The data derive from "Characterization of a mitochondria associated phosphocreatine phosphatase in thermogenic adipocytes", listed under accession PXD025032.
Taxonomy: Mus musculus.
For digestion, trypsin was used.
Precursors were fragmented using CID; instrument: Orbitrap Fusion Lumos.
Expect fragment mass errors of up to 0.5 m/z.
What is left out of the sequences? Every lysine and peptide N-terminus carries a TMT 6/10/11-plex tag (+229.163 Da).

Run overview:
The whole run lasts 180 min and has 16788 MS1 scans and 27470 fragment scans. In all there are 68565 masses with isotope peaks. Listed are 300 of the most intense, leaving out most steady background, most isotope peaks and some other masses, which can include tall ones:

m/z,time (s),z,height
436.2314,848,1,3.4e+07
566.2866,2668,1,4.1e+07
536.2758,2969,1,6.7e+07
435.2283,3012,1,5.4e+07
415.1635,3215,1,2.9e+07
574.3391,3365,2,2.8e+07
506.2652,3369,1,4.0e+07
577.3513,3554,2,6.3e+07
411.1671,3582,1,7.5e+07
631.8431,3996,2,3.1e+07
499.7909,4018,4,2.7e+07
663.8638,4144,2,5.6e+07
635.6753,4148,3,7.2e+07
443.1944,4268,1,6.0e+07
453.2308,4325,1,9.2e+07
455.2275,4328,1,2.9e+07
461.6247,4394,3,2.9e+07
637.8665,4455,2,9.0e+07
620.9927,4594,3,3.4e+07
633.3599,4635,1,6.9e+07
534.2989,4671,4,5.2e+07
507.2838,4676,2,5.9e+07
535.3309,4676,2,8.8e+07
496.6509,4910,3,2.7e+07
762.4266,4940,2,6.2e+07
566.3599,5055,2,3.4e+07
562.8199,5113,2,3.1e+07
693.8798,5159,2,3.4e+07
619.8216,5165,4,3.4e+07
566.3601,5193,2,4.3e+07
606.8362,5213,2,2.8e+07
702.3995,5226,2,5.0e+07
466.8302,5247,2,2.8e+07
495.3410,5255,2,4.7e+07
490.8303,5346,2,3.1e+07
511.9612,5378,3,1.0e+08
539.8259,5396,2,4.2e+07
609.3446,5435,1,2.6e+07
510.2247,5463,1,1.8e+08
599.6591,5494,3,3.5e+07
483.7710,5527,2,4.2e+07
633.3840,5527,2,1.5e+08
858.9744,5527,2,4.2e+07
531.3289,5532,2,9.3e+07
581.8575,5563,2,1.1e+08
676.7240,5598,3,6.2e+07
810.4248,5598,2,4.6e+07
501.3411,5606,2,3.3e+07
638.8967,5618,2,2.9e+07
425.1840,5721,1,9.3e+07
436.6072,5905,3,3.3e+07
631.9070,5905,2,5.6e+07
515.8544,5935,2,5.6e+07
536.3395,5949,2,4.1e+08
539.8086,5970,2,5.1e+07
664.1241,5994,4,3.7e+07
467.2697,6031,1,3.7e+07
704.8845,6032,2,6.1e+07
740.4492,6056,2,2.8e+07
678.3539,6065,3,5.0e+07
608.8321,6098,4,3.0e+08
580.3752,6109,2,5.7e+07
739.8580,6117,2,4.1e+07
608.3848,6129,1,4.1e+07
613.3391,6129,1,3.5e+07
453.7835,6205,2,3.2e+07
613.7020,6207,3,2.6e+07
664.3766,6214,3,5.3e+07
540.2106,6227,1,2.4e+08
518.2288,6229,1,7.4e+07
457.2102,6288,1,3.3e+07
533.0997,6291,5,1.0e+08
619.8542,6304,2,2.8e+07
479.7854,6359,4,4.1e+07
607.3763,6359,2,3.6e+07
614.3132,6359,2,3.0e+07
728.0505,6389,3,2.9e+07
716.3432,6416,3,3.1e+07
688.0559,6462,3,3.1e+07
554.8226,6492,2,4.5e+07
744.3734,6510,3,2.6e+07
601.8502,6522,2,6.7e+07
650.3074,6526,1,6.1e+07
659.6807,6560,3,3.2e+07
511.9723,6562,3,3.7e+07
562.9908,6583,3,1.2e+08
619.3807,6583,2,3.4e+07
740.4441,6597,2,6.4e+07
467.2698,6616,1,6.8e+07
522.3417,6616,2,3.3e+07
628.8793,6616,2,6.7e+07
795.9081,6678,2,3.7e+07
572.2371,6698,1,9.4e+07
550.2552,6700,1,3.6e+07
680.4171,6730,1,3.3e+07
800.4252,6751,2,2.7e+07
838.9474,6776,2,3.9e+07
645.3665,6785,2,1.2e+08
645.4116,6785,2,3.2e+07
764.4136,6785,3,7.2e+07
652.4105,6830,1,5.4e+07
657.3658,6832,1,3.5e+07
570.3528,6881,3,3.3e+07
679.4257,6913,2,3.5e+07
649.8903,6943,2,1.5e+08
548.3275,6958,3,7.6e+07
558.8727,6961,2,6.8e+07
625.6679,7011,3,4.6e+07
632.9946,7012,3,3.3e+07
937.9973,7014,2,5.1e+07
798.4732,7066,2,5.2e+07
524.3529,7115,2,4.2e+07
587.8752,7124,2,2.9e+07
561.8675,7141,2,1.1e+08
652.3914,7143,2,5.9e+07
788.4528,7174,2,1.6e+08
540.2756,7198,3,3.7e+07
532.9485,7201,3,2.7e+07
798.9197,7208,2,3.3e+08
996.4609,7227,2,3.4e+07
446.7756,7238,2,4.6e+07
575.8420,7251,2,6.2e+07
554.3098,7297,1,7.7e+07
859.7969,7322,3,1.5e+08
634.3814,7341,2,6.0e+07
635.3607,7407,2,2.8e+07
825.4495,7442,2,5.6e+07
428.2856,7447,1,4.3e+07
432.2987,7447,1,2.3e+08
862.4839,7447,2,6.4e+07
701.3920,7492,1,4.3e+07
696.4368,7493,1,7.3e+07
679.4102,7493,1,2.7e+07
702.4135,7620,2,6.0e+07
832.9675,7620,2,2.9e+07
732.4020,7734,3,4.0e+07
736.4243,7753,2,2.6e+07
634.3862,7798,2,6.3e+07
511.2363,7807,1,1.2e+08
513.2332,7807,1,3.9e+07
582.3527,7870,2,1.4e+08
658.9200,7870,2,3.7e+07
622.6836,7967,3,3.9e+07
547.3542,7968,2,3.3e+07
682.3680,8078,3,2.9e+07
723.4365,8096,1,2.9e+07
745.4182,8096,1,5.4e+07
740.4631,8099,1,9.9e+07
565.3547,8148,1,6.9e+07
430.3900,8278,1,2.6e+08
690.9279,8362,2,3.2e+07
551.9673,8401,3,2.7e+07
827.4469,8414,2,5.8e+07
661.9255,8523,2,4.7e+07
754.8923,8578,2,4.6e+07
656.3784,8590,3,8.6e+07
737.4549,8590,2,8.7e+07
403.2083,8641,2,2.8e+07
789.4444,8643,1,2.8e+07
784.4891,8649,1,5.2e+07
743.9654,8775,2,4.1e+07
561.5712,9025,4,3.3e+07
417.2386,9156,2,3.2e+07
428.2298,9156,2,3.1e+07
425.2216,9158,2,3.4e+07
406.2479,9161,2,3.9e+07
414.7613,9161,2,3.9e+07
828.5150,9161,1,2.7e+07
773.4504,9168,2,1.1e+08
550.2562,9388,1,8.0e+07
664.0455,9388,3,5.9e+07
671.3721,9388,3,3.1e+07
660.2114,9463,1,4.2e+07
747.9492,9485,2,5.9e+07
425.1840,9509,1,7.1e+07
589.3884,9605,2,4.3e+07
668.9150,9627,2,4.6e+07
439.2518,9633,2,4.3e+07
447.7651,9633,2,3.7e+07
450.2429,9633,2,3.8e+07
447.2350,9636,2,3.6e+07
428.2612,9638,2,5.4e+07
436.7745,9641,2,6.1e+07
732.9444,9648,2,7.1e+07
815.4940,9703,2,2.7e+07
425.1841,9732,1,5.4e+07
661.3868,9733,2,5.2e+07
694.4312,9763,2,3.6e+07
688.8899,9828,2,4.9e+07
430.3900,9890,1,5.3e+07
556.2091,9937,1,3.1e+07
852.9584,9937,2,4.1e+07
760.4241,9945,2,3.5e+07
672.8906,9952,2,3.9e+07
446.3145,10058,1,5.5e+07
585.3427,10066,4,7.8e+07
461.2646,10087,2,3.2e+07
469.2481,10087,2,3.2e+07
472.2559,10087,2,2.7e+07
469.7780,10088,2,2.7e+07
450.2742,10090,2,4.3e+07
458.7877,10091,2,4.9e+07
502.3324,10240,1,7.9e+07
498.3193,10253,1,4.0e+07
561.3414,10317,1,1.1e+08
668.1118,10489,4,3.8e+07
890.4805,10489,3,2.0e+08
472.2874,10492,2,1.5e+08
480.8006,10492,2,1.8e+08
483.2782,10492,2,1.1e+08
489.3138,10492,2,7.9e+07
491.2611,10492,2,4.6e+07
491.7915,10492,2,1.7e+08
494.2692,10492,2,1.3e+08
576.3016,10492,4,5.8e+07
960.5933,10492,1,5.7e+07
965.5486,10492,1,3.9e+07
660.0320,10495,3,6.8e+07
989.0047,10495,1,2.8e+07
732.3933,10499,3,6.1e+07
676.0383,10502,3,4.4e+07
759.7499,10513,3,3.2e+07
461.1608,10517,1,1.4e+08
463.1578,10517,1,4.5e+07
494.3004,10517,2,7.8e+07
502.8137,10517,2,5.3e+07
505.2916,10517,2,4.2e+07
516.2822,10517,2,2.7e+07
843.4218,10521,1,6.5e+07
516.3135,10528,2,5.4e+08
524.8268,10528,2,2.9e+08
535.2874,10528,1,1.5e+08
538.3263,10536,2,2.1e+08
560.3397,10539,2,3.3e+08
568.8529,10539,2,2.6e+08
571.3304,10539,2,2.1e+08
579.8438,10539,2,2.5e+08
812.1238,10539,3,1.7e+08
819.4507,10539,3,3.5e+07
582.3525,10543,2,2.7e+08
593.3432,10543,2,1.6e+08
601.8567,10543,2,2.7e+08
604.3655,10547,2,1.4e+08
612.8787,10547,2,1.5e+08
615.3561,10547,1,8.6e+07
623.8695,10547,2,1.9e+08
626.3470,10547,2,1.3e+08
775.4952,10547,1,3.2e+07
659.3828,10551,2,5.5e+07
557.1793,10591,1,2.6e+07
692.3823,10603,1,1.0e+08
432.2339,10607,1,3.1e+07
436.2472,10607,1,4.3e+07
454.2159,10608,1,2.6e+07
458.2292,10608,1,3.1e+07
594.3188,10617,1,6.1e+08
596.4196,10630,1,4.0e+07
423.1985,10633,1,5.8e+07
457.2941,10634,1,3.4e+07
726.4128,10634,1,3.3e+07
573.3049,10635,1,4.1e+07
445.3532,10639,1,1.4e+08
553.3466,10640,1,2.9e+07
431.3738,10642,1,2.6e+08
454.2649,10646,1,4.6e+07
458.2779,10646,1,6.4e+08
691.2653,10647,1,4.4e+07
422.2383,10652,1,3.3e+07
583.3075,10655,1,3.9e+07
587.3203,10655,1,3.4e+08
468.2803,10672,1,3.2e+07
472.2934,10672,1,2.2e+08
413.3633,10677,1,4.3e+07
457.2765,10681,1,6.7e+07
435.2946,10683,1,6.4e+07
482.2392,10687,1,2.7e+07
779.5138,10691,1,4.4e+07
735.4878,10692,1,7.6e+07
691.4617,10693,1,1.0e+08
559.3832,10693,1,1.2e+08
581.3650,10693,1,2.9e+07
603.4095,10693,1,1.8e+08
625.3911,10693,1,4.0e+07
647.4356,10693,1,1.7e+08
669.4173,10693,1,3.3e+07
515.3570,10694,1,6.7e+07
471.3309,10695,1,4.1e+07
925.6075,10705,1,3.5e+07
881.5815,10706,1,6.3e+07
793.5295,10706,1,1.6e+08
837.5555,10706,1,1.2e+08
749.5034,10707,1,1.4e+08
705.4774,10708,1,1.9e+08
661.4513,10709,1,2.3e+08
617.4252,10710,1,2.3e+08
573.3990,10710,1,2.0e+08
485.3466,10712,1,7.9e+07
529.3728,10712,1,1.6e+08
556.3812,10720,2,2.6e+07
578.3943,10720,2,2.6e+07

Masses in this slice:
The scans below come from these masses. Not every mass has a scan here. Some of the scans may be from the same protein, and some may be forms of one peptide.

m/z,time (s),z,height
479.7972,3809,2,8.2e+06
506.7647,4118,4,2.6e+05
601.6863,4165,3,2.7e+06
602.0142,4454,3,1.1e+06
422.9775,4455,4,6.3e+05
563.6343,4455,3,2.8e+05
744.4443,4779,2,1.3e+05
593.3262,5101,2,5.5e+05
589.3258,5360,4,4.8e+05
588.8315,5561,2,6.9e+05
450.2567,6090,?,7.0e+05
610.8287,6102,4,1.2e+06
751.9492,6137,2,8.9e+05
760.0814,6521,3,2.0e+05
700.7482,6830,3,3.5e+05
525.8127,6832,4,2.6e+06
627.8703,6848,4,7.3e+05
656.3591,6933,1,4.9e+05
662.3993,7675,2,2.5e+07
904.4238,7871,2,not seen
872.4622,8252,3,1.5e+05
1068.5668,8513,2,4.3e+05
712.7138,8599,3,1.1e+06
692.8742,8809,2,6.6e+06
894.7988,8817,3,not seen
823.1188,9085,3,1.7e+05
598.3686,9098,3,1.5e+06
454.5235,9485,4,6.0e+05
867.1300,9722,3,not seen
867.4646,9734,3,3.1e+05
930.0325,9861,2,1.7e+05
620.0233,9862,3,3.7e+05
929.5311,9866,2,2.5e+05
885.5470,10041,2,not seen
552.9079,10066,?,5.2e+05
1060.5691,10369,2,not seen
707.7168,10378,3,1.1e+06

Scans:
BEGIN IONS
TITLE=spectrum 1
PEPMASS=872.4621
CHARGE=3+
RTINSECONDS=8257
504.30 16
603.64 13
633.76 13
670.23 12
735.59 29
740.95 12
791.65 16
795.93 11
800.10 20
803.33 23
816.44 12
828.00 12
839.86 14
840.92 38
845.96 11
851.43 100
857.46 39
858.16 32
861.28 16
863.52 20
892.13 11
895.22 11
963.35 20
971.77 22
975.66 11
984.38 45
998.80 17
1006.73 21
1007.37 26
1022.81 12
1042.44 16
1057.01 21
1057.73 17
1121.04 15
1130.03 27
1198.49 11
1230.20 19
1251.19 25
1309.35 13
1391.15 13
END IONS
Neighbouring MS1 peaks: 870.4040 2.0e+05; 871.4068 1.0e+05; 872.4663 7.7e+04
Assignment: AIALANSDSM[Oxidation]HIEDVEAVQK, 0.90
Explained peaks: 504.30 [y2], 603.64 [y3], 803.33 [y5], 735.59 [b12^2], 800.10 [b13^2], 857.46 [b14^2], 971.77 [b16^2], 1007.37 [b17^2], 1121.04 [b19^2], 1057.01 [b18^2 or y17-18^2]

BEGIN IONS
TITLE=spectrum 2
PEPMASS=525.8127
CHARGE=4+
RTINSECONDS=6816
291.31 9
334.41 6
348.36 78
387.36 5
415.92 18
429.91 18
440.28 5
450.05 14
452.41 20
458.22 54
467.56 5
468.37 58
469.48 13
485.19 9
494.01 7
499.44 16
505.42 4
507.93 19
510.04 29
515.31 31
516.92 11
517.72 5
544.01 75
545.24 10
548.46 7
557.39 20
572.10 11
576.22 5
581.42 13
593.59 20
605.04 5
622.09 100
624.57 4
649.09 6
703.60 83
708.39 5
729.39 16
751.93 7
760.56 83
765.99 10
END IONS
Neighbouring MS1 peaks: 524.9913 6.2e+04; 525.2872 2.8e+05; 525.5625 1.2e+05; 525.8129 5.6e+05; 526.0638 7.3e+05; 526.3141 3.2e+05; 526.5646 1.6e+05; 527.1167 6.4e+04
Assignment: THINYGVKGDVAVIR, 0.99
Explained peaks: 387.36 [y3], 458.22 [y4], 557.39 [y5], 729.39 [y7], 544.01 [y8^2], 593.59 [y9^2], 622.09 [y10^2], 703.60 [y11^2], 760.56 [y12^2], 468.37 [b2], 581.42 [b3], 291.31 [b3^2], 348.36 [b4^2], 429.91 [b5^2], 507.93 [b7^2], 515.31 [b10^3], 469.48 [b2+i]

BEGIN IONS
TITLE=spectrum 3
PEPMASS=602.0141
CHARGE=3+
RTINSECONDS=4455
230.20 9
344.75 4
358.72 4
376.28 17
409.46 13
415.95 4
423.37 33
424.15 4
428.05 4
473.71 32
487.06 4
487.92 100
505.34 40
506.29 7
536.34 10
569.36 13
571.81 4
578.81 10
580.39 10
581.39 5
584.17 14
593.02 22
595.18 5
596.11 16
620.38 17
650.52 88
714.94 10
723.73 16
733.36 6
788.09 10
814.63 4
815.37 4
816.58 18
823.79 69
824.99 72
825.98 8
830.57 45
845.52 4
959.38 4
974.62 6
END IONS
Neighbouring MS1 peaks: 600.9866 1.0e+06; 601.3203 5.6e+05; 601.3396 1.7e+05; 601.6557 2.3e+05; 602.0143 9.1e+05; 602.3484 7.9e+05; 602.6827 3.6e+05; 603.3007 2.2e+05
Assignment: EKEEPLN[Deamidated]EK, 0.99
Explained peaks: 376.28 [y1], 505.34 [y2], 620.38 [y3], 733.36 [y4], 830.57 [y5], 415.95 [y5^2], 959.38 [y6], 723.73 [y8^2], 845.52 [b3], 423.37 [b3^2], 974.62 [b4], 487.92 [b4^2], 593.02 [b6^2], 650.52 [b7^2], 596.11 [parent-18^3], 506.29 [y2+i]

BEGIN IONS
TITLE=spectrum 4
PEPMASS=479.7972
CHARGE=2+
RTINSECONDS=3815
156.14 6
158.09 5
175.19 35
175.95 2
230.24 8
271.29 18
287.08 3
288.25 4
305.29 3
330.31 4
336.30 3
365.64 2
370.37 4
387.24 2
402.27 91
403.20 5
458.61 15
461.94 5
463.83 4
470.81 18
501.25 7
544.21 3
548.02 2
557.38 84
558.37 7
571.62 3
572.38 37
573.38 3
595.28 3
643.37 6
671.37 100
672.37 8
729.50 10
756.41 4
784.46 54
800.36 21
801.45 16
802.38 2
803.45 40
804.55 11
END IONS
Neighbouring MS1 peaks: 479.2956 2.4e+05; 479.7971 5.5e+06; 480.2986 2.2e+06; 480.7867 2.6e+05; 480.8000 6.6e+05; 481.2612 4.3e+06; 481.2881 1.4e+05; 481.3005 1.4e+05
Assignment: GDVAVIR, 0.99
Explained peaks: 175.19 [y1], 288.25 [y2], 387.24 [y3], 557.38 [y5], 287.08 [b1], 402.27 [b2], 501.25 [b3], 572.38 [b4], 671.37 [b5], 784.46 [b6], 158.09 [y1-17], 643.37 [a5], 470.81 [parent-18^2], 403.20 [b2+i], 558.37 [y5+i], 573.38 [b4+i]

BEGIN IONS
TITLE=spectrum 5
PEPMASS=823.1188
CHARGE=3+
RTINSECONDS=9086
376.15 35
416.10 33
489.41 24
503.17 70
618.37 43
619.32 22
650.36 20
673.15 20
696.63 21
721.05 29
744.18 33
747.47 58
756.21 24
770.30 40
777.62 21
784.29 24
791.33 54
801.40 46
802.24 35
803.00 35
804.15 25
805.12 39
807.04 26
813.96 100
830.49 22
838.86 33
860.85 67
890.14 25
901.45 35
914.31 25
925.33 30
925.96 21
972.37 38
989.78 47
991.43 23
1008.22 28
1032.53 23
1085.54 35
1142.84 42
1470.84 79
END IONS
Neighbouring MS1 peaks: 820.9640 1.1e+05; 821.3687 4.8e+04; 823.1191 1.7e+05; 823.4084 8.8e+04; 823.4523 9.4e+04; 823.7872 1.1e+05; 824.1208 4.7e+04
Assignment: TLQEEAAIQQEHLEELK, 0.99
Explained peaks: 376.15 [y1], 489.41 [y2], 618.37 [y3], 747.47 [y4], 784.29 [y11^2], 830.49 [b5], 901.45 [b6], 972.37 [b7], 1085.54 [b8], 1470.84 [b11], 860.85 [b13^2], 925.33 [b14^2], 989.78 [b15^2], 619.32 [y3+i]

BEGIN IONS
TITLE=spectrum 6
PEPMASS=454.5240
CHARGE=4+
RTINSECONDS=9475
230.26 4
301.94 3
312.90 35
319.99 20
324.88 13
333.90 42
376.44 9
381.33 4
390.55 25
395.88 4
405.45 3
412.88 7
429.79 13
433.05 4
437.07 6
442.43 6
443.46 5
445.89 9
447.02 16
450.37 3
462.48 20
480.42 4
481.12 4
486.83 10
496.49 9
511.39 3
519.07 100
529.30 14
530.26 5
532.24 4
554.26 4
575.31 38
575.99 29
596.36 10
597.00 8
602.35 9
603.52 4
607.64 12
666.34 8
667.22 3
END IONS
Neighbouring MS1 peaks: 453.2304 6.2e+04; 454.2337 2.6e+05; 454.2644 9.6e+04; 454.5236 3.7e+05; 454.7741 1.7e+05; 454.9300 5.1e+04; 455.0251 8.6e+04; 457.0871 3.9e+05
Assignment: IVSHLLVAEPEK and a sodium ion in place of a proton (+21.982 Da), position not fixed by the fragments, 0.90
Explained peaks: 376.44 [y1], 602.35 [y3], 462.48 [y6^2], 519.07 [y7^2], 575.31 [y8^2], 429.79 [y9^3], 442.43 [b2], 529.30 [b3], 666.34 [b4], 333.90 [b4^2], 390.55 [b5^2], 447.02 [b6^2], 496.49 [b7^2], 607.64 [b9^2], 511.39 [b3-18], 530.26 [b3+i], 603.52 [y3+i], 667.22 [b4+i]

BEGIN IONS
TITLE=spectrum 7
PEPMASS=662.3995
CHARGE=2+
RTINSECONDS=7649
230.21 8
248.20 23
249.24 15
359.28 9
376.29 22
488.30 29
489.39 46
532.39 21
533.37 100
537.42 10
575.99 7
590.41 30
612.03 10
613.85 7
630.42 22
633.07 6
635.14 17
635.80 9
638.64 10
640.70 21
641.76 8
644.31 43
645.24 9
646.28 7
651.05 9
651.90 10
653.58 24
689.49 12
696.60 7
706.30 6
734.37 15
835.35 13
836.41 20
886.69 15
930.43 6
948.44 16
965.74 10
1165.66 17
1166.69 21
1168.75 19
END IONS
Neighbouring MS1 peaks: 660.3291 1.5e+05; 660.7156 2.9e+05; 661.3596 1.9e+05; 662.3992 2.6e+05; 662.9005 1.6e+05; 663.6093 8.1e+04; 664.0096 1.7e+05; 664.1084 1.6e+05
Assignment: EEFVTLK, 0.99
Explained peaks: 376.29 [y1], 489.39 [y2], 590.41 [y3], 689.49 [y4], 836.41 [y5], 488.30 [b2], 734.37 [b4], 835.35 [b5], 948.44 [b6], 930.43 [b6-18], 706.30 [a4], 359.28 [b1 or y1-17], 653.58 [parent-18^2]

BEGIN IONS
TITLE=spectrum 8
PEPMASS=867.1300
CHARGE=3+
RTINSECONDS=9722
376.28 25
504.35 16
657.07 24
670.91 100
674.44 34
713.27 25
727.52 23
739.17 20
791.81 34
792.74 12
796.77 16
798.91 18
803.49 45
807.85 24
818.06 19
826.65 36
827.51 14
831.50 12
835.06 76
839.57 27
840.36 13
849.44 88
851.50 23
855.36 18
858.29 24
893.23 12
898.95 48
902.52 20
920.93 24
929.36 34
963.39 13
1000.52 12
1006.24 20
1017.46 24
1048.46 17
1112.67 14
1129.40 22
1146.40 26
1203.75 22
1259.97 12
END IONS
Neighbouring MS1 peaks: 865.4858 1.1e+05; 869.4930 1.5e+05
Against scan 1, the neutral mass is about 16.00 Da lighter. Recurring here: scan 1's y2 and y5. Moved by the same mass, divided by the ion's charge: that scan's b12^2 to 727.52, b13^2 to 791.81, b14^2 to 849.44, b16^2 to 963.39, b19^2 to 1112.67.
Assignment: AIALANSDSMHIEDVEAVQK, 0.99
Explained peaks: 376.28 [y1], 504.35 [y2], 674.44 [y4], 803.49 [y5], 902.52 [y6], 1017.46 [y7], 807.85 [y12^2], 1203.75 [b10], 670.91 [b11^2], 727.52 [b12^2], 791.81 [b13^2], 849.44 [b14^2], 898.95 [b15^2], 963.39 [b16^2], 1048.46 [b18^2], 1112.67 [b19^2], 1000.52 [y7-17], 798.91 [y12-18^2]

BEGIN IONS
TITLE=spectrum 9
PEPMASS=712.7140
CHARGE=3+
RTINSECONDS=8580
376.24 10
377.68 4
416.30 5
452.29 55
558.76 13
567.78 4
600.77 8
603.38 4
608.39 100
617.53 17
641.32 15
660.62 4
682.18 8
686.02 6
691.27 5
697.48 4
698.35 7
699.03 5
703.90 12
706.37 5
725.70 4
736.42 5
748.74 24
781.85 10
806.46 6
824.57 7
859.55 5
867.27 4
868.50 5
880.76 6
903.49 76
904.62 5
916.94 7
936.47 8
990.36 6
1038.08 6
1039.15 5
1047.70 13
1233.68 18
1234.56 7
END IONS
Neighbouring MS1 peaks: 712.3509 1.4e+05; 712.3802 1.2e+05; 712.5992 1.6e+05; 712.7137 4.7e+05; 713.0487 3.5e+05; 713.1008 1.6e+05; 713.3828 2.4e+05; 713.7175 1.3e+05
Assignment: IYAM[Oxidation]PDPTVPDSDIK, 0.90
Explained peaks: 376.24 [y1], 691.27 [y4], 806.46 [y5], 903.49 [y6], 452.29 [y6^2], 600.77 [y9^2], 936.47 [b6], 567.78 [b8^2], 1233.68 [b9], 617.53 [b9^2], 824.57 [b13^2], 706.37 [b4-18], 558.76 [b8-18^2], 608.39 [b9-18^2], 904.62 [y6+i], 1234.56 [b9+i]

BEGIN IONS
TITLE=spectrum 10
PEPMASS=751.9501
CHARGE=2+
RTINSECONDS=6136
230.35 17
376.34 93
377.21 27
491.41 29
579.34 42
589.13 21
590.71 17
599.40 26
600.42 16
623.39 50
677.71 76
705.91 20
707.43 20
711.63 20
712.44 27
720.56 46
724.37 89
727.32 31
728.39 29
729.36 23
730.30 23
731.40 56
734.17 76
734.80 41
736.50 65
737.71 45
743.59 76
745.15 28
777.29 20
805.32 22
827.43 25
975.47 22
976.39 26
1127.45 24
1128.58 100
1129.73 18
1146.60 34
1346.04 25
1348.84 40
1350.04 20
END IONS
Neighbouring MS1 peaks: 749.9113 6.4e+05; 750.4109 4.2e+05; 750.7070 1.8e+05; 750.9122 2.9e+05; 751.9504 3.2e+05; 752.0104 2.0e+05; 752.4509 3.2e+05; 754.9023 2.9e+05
Assignment: GAGIAQVSVDK, 0.99
Explained peaks: 376.34 [y1], 491.41 [y2], 590.71 [y3], 677.71 [y4], 975.47 [y7], 599.40 [b5], 727.32 [b6], 1127.45 [b10], 377.21 [y1+i]

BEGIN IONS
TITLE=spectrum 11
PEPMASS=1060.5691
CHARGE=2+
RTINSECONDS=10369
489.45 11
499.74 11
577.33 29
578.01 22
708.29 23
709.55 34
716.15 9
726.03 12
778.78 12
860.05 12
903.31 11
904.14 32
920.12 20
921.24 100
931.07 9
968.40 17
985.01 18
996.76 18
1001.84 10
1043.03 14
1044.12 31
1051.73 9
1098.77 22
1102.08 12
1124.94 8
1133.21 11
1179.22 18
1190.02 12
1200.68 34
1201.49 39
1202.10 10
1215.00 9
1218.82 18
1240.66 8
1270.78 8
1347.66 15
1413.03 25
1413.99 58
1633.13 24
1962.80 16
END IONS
Assignment: IYAMPDPTVPDSDIK, 0.90
Explained peaks: 489.45 [y2], 903.31 [y6], 1200.68 [y9], 577.33 [b3], 708.29 [b4], 1051.73 [parent-18^2]

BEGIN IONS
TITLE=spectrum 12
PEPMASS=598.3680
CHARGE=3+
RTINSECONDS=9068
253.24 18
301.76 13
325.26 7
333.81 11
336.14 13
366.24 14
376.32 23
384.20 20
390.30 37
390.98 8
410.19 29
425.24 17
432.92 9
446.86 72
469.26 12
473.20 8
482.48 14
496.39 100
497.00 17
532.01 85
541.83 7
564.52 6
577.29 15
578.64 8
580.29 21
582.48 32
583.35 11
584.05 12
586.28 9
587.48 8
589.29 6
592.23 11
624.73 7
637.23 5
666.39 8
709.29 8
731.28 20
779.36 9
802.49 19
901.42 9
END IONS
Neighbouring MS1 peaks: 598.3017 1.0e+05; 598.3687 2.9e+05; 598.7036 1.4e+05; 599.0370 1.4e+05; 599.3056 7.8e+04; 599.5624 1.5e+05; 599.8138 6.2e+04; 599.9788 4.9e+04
Compared with scan 6, the neutral mass is about 21.98 Da lighter. The peaks in common include scan 6's b4, b4^2, b5^2, b6^2, b7^2 and y1. Moved by the same mass, divided by the ion's charge: scan 6's y8^2 to 564.52.
Assignment: IVSHLLVAEPEK, 0.99
Explained peaks: 376.32 [y1], 253.24 [y2^2], 301.76 [y3^2], 731.28 [y4], 366.24 [y4^2], 802.49 [y5], 901.42 [y6], 564.52 [y8^2], 666.39 [b4], 333.81 [b4^2], 779.36 [b5], 390.30 [b5^2], 446.86 [b6^2], 496.39 [b7^2], 532.01 [b8^2], 709.29 [b11^2]

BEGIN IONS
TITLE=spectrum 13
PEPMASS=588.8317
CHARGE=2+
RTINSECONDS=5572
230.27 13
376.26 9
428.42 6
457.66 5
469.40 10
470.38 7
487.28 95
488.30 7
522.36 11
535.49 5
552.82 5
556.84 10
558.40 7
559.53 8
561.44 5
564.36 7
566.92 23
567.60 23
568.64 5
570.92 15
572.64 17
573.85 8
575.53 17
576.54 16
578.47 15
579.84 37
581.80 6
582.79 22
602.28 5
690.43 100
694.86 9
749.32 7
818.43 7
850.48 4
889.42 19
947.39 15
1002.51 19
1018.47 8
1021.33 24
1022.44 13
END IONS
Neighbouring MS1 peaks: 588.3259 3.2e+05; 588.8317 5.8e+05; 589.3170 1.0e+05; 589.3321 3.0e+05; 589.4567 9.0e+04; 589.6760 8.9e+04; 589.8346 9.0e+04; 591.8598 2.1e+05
Assignment: PTFDQALR, 0.99
Explained peaks: 487.28 [y4], 602.28 [y5], 749.32 [y6], 850.48 [y7], 428.42 [b2], 690.43 [b4], 818.43 [b5], 889.42 [b6], 1002.51 [b7], 579.84 [parent-18^2], 488.30 [y4+i]

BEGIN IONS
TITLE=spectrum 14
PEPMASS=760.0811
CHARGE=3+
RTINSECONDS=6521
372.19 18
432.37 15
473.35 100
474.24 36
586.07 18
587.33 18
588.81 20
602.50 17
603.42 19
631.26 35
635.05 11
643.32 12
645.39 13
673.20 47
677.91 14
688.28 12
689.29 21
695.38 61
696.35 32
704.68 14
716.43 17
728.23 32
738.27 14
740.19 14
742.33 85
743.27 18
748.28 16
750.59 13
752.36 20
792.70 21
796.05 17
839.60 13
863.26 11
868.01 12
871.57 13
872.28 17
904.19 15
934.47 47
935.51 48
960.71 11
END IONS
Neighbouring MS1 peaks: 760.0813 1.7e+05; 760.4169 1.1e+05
Assignment: PAPTVPAAPSSPDATSEPK, 0.90
Explained peaks: 473.35 [y2], 602.50 [y3], 689.29 [y4], 673.20 [y11^2], 695.38 [b5], 934.47 [b8], 603.42 [b11^2], 792.70 [y14^2 or b6], 474.24 [y2+i], 696.35 [b5+i]

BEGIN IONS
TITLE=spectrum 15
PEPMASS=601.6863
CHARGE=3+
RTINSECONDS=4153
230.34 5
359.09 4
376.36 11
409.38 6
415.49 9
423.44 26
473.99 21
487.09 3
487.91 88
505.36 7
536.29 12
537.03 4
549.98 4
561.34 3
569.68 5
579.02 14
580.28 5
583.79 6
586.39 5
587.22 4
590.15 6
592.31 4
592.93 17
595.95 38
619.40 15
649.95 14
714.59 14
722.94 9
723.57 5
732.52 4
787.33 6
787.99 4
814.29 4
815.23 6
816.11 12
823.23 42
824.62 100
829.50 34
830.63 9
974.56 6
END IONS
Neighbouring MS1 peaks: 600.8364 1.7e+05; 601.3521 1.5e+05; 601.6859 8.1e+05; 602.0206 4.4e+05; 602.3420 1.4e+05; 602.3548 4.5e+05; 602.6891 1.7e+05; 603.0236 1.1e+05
Relative to scan 3, this peptide measures about 0.98 Da lighter. The peaks in common include scan 3's b3^2, b4, b4^2, b6^2, y1, y2 and y5^2.
Assignment: EKEEPLNEK, 0.99
Explained peaks: 376.36 [y1], 505.36 [y2], 619.40 [y3], 732.52 [y4], 829.50 [y5], 415.49 [y5^2], 722.94 [y8^2], 423.44 [b3^2], 974.56 [b4], 487.91 [b4^2], 536.29 [b5^2], 592.93 [b6^2], 649.95 [b7^2], 714.59 [b8^2], 595.95 [parent-18^3], 830.63 [y5+i]

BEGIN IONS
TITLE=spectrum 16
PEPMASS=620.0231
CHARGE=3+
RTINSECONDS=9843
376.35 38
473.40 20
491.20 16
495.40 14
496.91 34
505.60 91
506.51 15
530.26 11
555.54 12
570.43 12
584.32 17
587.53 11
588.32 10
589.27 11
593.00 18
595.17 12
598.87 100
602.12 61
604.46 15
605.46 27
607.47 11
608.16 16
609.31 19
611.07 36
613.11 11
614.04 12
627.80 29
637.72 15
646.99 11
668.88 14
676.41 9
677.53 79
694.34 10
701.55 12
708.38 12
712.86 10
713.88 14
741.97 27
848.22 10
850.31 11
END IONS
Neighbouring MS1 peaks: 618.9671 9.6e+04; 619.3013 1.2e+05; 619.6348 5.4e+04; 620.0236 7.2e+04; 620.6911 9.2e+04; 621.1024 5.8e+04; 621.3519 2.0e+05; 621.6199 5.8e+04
Assignment: GIALPETVEDVEK, 0.99
Explained peaks: 376.35 [y1], 604.46 [y3], 589.27 [y8^2], 694.34 [y10^2], 584.32 [b4], 570.43 [b9^2], 677.53 [b11^2], 741.97 [b12^2], 496.91 [b8-18^2], 505.60 [y2 or b8^2]

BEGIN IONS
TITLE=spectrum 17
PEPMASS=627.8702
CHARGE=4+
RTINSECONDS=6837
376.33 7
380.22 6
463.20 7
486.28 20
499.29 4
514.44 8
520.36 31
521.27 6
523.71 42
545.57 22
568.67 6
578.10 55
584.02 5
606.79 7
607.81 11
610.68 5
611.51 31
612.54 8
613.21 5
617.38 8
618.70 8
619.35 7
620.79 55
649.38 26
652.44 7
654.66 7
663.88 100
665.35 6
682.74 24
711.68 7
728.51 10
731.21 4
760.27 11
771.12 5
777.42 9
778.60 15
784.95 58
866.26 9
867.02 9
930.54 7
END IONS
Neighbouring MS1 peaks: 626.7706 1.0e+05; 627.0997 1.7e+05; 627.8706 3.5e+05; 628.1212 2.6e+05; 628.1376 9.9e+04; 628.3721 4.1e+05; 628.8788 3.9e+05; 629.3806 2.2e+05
Assignment: KSGKGFYIYQEGSK, 0.99
Explained peaks: 376.33 [y1], 463.20 [y2], 520.36 [y3], 649.38 [y4], 777.42 [y5], 728.51 [b7^2], 486.28 [b7^3], 784.95 [b8^2], 523.71 [b8^3], 867.02 [b9^2], 578.10 [b9^3], 930.54 [b10^2], 620.79 [b10^3], 663.88 [b11^3], 760.27 [y5-17], 682.74 [y9^2 or b12^3], 521.27 [y3+i]

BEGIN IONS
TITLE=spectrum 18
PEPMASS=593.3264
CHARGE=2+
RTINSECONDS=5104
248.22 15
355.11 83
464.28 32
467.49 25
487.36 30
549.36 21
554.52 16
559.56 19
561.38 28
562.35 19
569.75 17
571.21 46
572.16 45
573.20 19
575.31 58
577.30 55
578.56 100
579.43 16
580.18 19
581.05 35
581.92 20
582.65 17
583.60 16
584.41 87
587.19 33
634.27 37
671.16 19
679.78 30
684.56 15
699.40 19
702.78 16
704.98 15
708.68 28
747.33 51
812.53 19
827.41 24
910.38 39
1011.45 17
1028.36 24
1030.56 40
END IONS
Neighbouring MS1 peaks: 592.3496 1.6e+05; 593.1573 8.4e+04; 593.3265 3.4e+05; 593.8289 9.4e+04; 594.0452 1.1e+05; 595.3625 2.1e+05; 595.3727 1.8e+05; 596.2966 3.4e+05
Assignment: EQFLYTR, 0.98
Explained peaks: 699.40 [y5], 827.41 [y6], 487.36 [b2], 634.27 [b3], 747.33 [b4], 910.38 [b5], 1011.45 [b6], 584.41 [parent-18^2]

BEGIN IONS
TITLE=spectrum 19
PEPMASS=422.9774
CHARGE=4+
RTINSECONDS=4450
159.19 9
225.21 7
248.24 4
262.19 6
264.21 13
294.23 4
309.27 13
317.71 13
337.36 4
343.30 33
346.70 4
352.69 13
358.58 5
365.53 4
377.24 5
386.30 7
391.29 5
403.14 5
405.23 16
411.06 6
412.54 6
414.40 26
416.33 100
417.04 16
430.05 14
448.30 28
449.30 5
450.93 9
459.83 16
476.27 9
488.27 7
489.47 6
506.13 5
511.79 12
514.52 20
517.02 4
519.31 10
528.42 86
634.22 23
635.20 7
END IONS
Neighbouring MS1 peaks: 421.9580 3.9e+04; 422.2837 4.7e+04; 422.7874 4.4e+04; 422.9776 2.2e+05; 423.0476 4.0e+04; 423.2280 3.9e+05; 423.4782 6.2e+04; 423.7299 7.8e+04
Assignment: KEDSHWWSR, 0.99
Explained peaks: 262.19 [y2], 448.30 [y3], 634.22 [y4], 317.71 [y4^2], 386.30 [y5^2], 430.05 [y6^2], 416.33 [b3^2], 459.83 [b4^2], 528.42 [b5^2], 352.69 [b5^3], 450.93 [b4-18^2], 519.31 [b5-18^2], 159.19 [immonium W], 449.30 [y3+i], 635.20 [y4+i]

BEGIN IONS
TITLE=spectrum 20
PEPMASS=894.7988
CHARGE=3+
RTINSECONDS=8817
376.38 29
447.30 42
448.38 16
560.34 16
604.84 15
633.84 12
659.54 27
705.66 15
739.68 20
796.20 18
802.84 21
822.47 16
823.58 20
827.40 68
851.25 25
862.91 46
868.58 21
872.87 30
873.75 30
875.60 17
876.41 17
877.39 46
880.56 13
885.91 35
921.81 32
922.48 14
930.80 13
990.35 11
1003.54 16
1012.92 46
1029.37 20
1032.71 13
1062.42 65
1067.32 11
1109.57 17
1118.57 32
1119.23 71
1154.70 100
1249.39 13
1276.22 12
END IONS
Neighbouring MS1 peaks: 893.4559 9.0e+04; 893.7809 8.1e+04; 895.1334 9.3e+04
Assignment: GSSEPDTEIQSGGGTEVYVLAK, 0.99
Explained peaks: 376.38 [y1], 447.30 [y2], 560.34 [y3], 659.54 [y4], 822.47 [y5], 921.81 [y6], 705.66 [y12^2], 1012.92 [b18^2], 1062.42 [b19^2], 1118.57 [b20^2], 1003.54 [b18-18^2], 1109.57 [b20-18^2], 875.60 [a7], 1032.71 [y7-18 or b8], 448.38 [y2+i]

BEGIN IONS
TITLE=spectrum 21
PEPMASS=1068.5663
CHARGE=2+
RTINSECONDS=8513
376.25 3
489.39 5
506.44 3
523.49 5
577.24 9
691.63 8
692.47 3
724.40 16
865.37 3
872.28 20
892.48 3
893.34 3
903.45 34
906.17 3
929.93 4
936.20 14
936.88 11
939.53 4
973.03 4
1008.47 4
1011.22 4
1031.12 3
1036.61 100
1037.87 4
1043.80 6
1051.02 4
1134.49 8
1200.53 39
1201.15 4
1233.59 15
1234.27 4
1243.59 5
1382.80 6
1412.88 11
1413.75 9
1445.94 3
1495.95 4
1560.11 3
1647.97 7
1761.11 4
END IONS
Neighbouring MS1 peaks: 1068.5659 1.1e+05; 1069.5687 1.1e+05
The same neutral mass as scan 9, in a different charge state. The peaks in common include scan 9's b6, b9, y1, y4 and y6.
Assignment: IYAM[Oxidation]PDPTVPDSDIK, 0.99
Explained peaks: 376.25 [y1], 489.39 [y2], 691.63 [y4], 903.45 [y6], 1200.53 [y9], 1412.88 [y11], 506.44 [b2], 577.24 [b3], 724.40 [b4], 936.20 [b6], 1134.49 [b8], 1233.59 [b9], 1445.94 [b11], 1647.97 [b13], 1761.11 [b14], 692.47 [y4+i], 1413.75 [y11+i]

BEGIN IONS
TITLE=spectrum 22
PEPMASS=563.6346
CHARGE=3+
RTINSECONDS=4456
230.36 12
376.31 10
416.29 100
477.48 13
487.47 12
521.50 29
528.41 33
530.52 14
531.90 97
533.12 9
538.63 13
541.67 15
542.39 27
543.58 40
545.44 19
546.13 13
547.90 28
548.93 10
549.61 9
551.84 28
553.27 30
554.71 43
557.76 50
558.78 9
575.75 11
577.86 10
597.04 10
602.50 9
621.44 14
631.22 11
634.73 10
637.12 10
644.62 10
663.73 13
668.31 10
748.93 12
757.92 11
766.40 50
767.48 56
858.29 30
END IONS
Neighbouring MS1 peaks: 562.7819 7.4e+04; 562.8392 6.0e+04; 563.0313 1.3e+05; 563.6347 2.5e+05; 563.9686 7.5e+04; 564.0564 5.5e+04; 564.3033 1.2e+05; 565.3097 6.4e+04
Assignment: KEDSHWWSR, 0.98
Explained peaks: 858.29 [y6], 487.47 [y7^2], 551.84 [y8^2], 416.29 [b3^2], 528.41 [b5^2], 621.44 [b6^2], 757.92 [b8^2], 748.93 [b8-18^2], 557.76 [parent-18^3]

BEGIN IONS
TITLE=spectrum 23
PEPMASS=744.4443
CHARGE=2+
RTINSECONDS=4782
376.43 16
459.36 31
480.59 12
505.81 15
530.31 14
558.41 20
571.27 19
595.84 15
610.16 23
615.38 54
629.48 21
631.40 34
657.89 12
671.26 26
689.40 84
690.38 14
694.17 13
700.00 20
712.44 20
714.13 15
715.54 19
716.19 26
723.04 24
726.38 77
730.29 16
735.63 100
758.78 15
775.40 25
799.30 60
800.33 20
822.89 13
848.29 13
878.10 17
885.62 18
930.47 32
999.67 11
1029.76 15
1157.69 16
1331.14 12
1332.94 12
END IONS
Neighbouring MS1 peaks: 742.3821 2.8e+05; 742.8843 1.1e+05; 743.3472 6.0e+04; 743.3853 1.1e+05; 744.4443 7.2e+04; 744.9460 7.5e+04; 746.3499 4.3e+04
Assignment: TQVLQPSEK, 0.99
Explained peaks: 376.43 [y1], 689.40 [y4], 930.47 [y6], 1029.76 [y7], 1157.69 [y8], 459.36 [b2], 558.41 [b3], 799.30 [b5], 530.31 [a3], 671.26 [b4 or y4-18], 735.63 [parent-18^2], 690.38 [y4+i], 800.33 [b5+i]

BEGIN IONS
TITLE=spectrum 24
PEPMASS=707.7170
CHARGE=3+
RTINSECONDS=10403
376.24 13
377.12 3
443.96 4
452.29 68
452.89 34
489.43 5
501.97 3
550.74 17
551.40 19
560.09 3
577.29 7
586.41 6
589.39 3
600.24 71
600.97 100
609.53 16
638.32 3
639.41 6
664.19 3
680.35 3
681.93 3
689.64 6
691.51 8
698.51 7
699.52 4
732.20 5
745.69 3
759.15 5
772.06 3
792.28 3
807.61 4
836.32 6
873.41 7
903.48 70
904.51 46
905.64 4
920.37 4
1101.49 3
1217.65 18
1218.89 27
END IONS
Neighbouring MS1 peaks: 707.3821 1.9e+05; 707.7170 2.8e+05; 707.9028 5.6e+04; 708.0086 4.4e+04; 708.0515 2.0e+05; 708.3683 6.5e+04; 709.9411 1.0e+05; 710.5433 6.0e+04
Assignment: IYAMPDPTVPDSDIK picked at isotope +1, 0.99
Explained peaks: 376.24 [y1], 489.43 [y2], 691.51 [y4], 903.48 [y6], 452.29 [y6^2], 501.97 [y7^2], 600.97 [y9^2], 577.29 [b3], 920.37 [b6], 1217.65 [b9], 609.53 [b9^2], 759.15 [b12^2], 586.41 [y3-18], 550.74 [b8-18^2], 680.35 [a4], 377.12 [y1+i], 904.51 [y6+i]

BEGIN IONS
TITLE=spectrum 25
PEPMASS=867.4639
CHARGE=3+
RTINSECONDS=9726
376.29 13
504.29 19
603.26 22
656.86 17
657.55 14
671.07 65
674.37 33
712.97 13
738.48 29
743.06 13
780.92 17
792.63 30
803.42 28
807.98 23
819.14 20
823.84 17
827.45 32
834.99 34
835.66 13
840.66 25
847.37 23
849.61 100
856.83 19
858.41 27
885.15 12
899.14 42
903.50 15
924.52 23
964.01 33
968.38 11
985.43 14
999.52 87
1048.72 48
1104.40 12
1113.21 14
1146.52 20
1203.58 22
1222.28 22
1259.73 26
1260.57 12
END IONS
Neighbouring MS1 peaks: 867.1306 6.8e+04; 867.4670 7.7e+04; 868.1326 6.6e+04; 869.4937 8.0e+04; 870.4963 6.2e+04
Assignment: AIALANSDSMHIEDVEAVQK picked at isotope +1, 0.95
Explained peaks: 376.29 [y1], 504.29 [y2], 603.26 [y3], 674.37 [y4], 803.42 [y5], 1146.52 [y8], 1259.73 [y9], 807.98 [y12^2], 985.43 [b8], 1203.58 [b10], 671.07 [b11^2], 849.61 [b14^2], 899.14 [b15^2], 1048.72 [b18^2], 968.38 [b8-17], 1260.57 [y9+i]

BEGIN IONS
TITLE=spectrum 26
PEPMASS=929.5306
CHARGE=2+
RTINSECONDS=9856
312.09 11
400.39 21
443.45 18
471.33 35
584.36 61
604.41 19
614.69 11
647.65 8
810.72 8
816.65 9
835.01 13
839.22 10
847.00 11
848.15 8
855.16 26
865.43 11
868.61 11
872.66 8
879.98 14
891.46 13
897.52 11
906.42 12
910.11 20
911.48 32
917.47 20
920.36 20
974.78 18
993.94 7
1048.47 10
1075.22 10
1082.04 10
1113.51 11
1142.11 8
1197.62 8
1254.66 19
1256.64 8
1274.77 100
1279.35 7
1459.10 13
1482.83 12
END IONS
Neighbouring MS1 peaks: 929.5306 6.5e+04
Assignment: GIALPETVEDVEK, 0.99
Explained peaks: 604.41 [y3], 1048.47 [y7], 1274.77 [y9], 400.39 [b2], 471.33 [b3], 584.36 [b4], 810.72 [b6], 911.48 [b7], 1254.66 [b10], 1482.83 [b12], 1256.64 [y9-18], 443.45 [a3], 920.36 [parent-18^2]

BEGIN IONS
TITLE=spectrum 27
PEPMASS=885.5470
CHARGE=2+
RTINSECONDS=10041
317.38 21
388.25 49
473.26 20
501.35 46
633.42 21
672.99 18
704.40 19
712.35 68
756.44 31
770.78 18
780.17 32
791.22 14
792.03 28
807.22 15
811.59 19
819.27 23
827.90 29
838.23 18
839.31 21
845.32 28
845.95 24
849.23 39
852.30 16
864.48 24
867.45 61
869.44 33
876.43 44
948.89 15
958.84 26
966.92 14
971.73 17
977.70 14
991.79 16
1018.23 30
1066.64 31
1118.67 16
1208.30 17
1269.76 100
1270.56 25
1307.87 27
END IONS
Assignment: SALPINQIAAVSK, 0.99
Explained peaks: 633.42 [y4], 704.40 [y5], 1269.76 [y10], 388.25 [b2], 501.35 [b3], 1066.64 [b8], 1307.87 [b11], 473.26 [a3 or y7^2], 876.43 [parent-18^2], 1270.56 [y10+i]

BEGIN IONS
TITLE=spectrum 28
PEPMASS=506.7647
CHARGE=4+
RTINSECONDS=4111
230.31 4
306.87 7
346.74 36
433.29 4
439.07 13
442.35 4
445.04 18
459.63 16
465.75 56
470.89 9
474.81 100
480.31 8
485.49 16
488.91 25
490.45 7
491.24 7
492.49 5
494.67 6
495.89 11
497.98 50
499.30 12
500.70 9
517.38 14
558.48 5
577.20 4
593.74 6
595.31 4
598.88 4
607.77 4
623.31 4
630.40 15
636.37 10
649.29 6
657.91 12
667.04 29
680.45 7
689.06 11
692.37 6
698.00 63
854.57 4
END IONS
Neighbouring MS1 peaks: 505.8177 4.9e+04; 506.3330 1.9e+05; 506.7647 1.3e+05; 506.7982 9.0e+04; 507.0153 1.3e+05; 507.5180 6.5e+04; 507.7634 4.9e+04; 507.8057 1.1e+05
Assignment: SVTLPTHHETPEYQR, 0.99
Explained peaks: 595.31 [y4], 692.37 [y5], 346.74 [y5^2], 598.88 [y9^2], 649.29 [y10^2], 698.00 [y11^2], 465.75 [y11^3], 854.57 [y14^2], 517.38 [b3], 630.40 [b4], 667.04 [b10^2], 445.04 [b10^3], 577.20 [y4-18], 689.06 [y11-18^2], 499.30 [b3-18], 657.91 [b10-18^2]

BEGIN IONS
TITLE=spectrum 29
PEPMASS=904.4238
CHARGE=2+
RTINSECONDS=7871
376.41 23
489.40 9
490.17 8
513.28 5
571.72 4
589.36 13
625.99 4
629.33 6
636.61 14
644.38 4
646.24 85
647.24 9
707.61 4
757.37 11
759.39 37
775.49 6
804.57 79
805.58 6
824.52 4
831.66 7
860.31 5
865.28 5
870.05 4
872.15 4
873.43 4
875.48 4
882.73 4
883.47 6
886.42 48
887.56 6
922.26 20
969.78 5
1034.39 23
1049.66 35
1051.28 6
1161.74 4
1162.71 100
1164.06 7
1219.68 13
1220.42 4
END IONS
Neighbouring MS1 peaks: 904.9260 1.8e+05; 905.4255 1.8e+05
Assignment: PSTELEYLGPDEND, 0.90
Explained peaks: 589.36 [y5], 646.24 [y6], 759.39 [y7], 922.26 [y8], 1051.28 [y9], 644.38 [b4], 757.37 [b5], 886.42 [b6], 1049.66 [b7], 1162.71 [b8], 1219.68 [b9], 629.33 [y6-17], 1034.39 [y9-17], 647.24 [y6+i], 887.56 [b6+i]

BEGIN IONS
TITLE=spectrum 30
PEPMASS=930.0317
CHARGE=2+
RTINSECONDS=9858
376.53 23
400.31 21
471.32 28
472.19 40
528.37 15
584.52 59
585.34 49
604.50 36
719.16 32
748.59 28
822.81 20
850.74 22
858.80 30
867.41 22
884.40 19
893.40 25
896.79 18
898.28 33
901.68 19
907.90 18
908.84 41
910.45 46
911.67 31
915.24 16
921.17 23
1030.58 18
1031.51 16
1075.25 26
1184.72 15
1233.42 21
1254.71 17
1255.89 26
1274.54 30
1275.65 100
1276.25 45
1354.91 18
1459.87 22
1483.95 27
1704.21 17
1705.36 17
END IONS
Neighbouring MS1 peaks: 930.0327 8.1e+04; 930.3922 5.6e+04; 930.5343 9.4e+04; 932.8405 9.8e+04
Assignment: GIALPETVEDVEK picked at isotope +1, 0.98
Explained peaks: 376.53 [y1], 604.50 [y3], 719.16 [y4], 1274.54 [y9], 400.31 [b2], 471.32 [b3], 584.52 [b4], 1254.71 [b10], 1030.58 [y7-18], 893.40 [b7-18]

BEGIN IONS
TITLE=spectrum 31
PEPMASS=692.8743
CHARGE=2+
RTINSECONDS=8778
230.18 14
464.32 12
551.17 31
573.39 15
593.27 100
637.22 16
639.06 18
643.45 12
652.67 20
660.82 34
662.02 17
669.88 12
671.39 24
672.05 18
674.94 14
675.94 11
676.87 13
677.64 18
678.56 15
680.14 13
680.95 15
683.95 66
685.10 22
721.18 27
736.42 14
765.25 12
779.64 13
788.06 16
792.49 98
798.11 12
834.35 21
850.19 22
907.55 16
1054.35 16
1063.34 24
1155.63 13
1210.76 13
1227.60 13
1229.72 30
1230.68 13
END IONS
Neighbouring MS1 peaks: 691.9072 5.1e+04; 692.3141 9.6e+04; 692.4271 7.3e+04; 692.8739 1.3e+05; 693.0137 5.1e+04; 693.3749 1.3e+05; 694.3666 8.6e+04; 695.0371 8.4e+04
Assignment: TFDQISAAFR, 0.99
Explained peaks: 464.32 [y4], 551.17 [y5], 792.49 [y7], 907.55 [y8], 1054.35 [y9], 593.27 [b3], 721.18 [b4], 834.35 [b5], 1063.34 [b8], 1210.76 [b9], 683.95 [parent-18^2]

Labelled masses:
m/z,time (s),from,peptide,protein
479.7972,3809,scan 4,GDVAVIR,Hadha
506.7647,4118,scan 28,SVTLPTHHETPEYQR,Acot11
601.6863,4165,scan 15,EKEEPLNEK,Afg3l2
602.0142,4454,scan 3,EKEEPLN[Deamidated]EK,Afg3l2
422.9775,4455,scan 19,KEDSHWWSR,Afg3l2
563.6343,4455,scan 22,KEDSHWWSR,Afg3l2
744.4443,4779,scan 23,TQVLQPSEK,Afg3l1
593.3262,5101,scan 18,EQFLYTR,Afg3l1
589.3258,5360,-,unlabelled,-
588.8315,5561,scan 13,PTFDQALR,Slc22a3
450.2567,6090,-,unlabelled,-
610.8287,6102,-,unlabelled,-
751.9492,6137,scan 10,GAGIAQVSVDK,Hadha
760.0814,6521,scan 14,PAPTVPAAPSSPDATSEPK,Cend1
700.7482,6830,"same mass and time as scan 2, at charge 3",THINYGVKGDVAVIR,Hadha
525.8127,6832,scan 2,THINYGVKGDVAVIR,Hadha
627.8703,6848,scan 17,KSGKGFYIYQEGSK,Hadha
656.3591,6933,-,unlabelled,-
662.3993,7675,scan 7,EEFVTLK,Esrrg
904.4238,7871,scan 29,PSTELEYLGPDEND,Slc2a4
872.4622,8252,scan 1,AIALANSDSM[Oxidation]HIEDVEAVQK,Esrrg
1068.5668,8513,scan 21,IYAM[Oxidation]PDPTVPDSDIK,Esrrg
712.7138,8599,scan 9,IYAM[Oxidation]PDPTVPDSDIK,Esrrg
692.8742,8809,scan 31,TFDQISAAFR,Slc2a4
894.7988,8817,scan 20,GSSEPDTEIQSGGGTEVYVLAK,Sirpa
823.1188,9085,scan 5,TLQEEAAIQQEHLEELK,Letm1
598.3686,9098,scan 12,IVSHLLVAEPEK,Esrrg
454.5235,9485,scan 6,IVSHLLVAEPEK + a sodium ion in place of a proton (+21.982 Da) (site open),Esrrg
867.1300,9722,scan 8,AIALANSDSMHIEDVEAVQK,Esrrg
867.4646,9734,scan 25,AIALANSDSMHIEDVEAVQK picked at isotope +1,Esrrg
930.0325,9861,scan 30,GIALPETVEDVEK picked at isotope +1,Slc22a3
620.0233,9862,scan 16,GIALPETVEDVEK,Slc22a3
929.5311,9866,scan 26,GIALPETVEDVEK,Slc22a3
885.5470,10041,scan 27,SALPINQIAAVSK,Hadha
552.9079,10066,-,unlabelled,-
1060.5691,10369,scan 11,IYAMPDPTVPDSDIK,Esrrg
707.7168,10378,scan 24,IYAMPDPTVPDSDIK picked at isotope +1,Esrrg

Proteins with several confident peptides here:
- Scans 1, 6, 7, 8, 9, 11, 12, 21, 24 and 25: 4 peptides of Estrogen-related receptor gamma (Esrrg, P62509). These scans cover residues 237-263 and 364-390 of its 458 residues.
- Scans 2, 4, 10, 17 and 27: 5 peptides of Trifunctional enzyme subunit alpha, mitochondrial (Hadha, Q8BMS1). These scans cover residues 39-53, 373-383, 477-489 and 631-644 of its 763 residues.
- Scans 3, 15, 19 and 22: 2 peptides of Mitochondrial inner membrane m-AAA protease component AFG3L2 (Afg3l2, Q8JZQ2). These scans cover residues 121-129 and 791-799 of its 802 residues.
- Scans 13, 16, 26 and 30: 2 peptides of Solute carrier family 22 member 3 (Slc22a3, Q9WTW5). These scans cover residues 2-9 and 517-529 of its 551 residues.
- Scans 18 and 23: 2 peptides of Mitochondrial inner membrane m-AAA protease component AFG3L1 (Afg3l1, Q920A7). These scans cover residues 552-560 and 604-610 of its 789 residues.
- Scans 29 and 31: 2 peptides of Solute carrier family 2, facilitated glucose transporter member 4 (Slc2a4, P14142). These scans cover residues 475-484 and 496-509 of its 509 residues.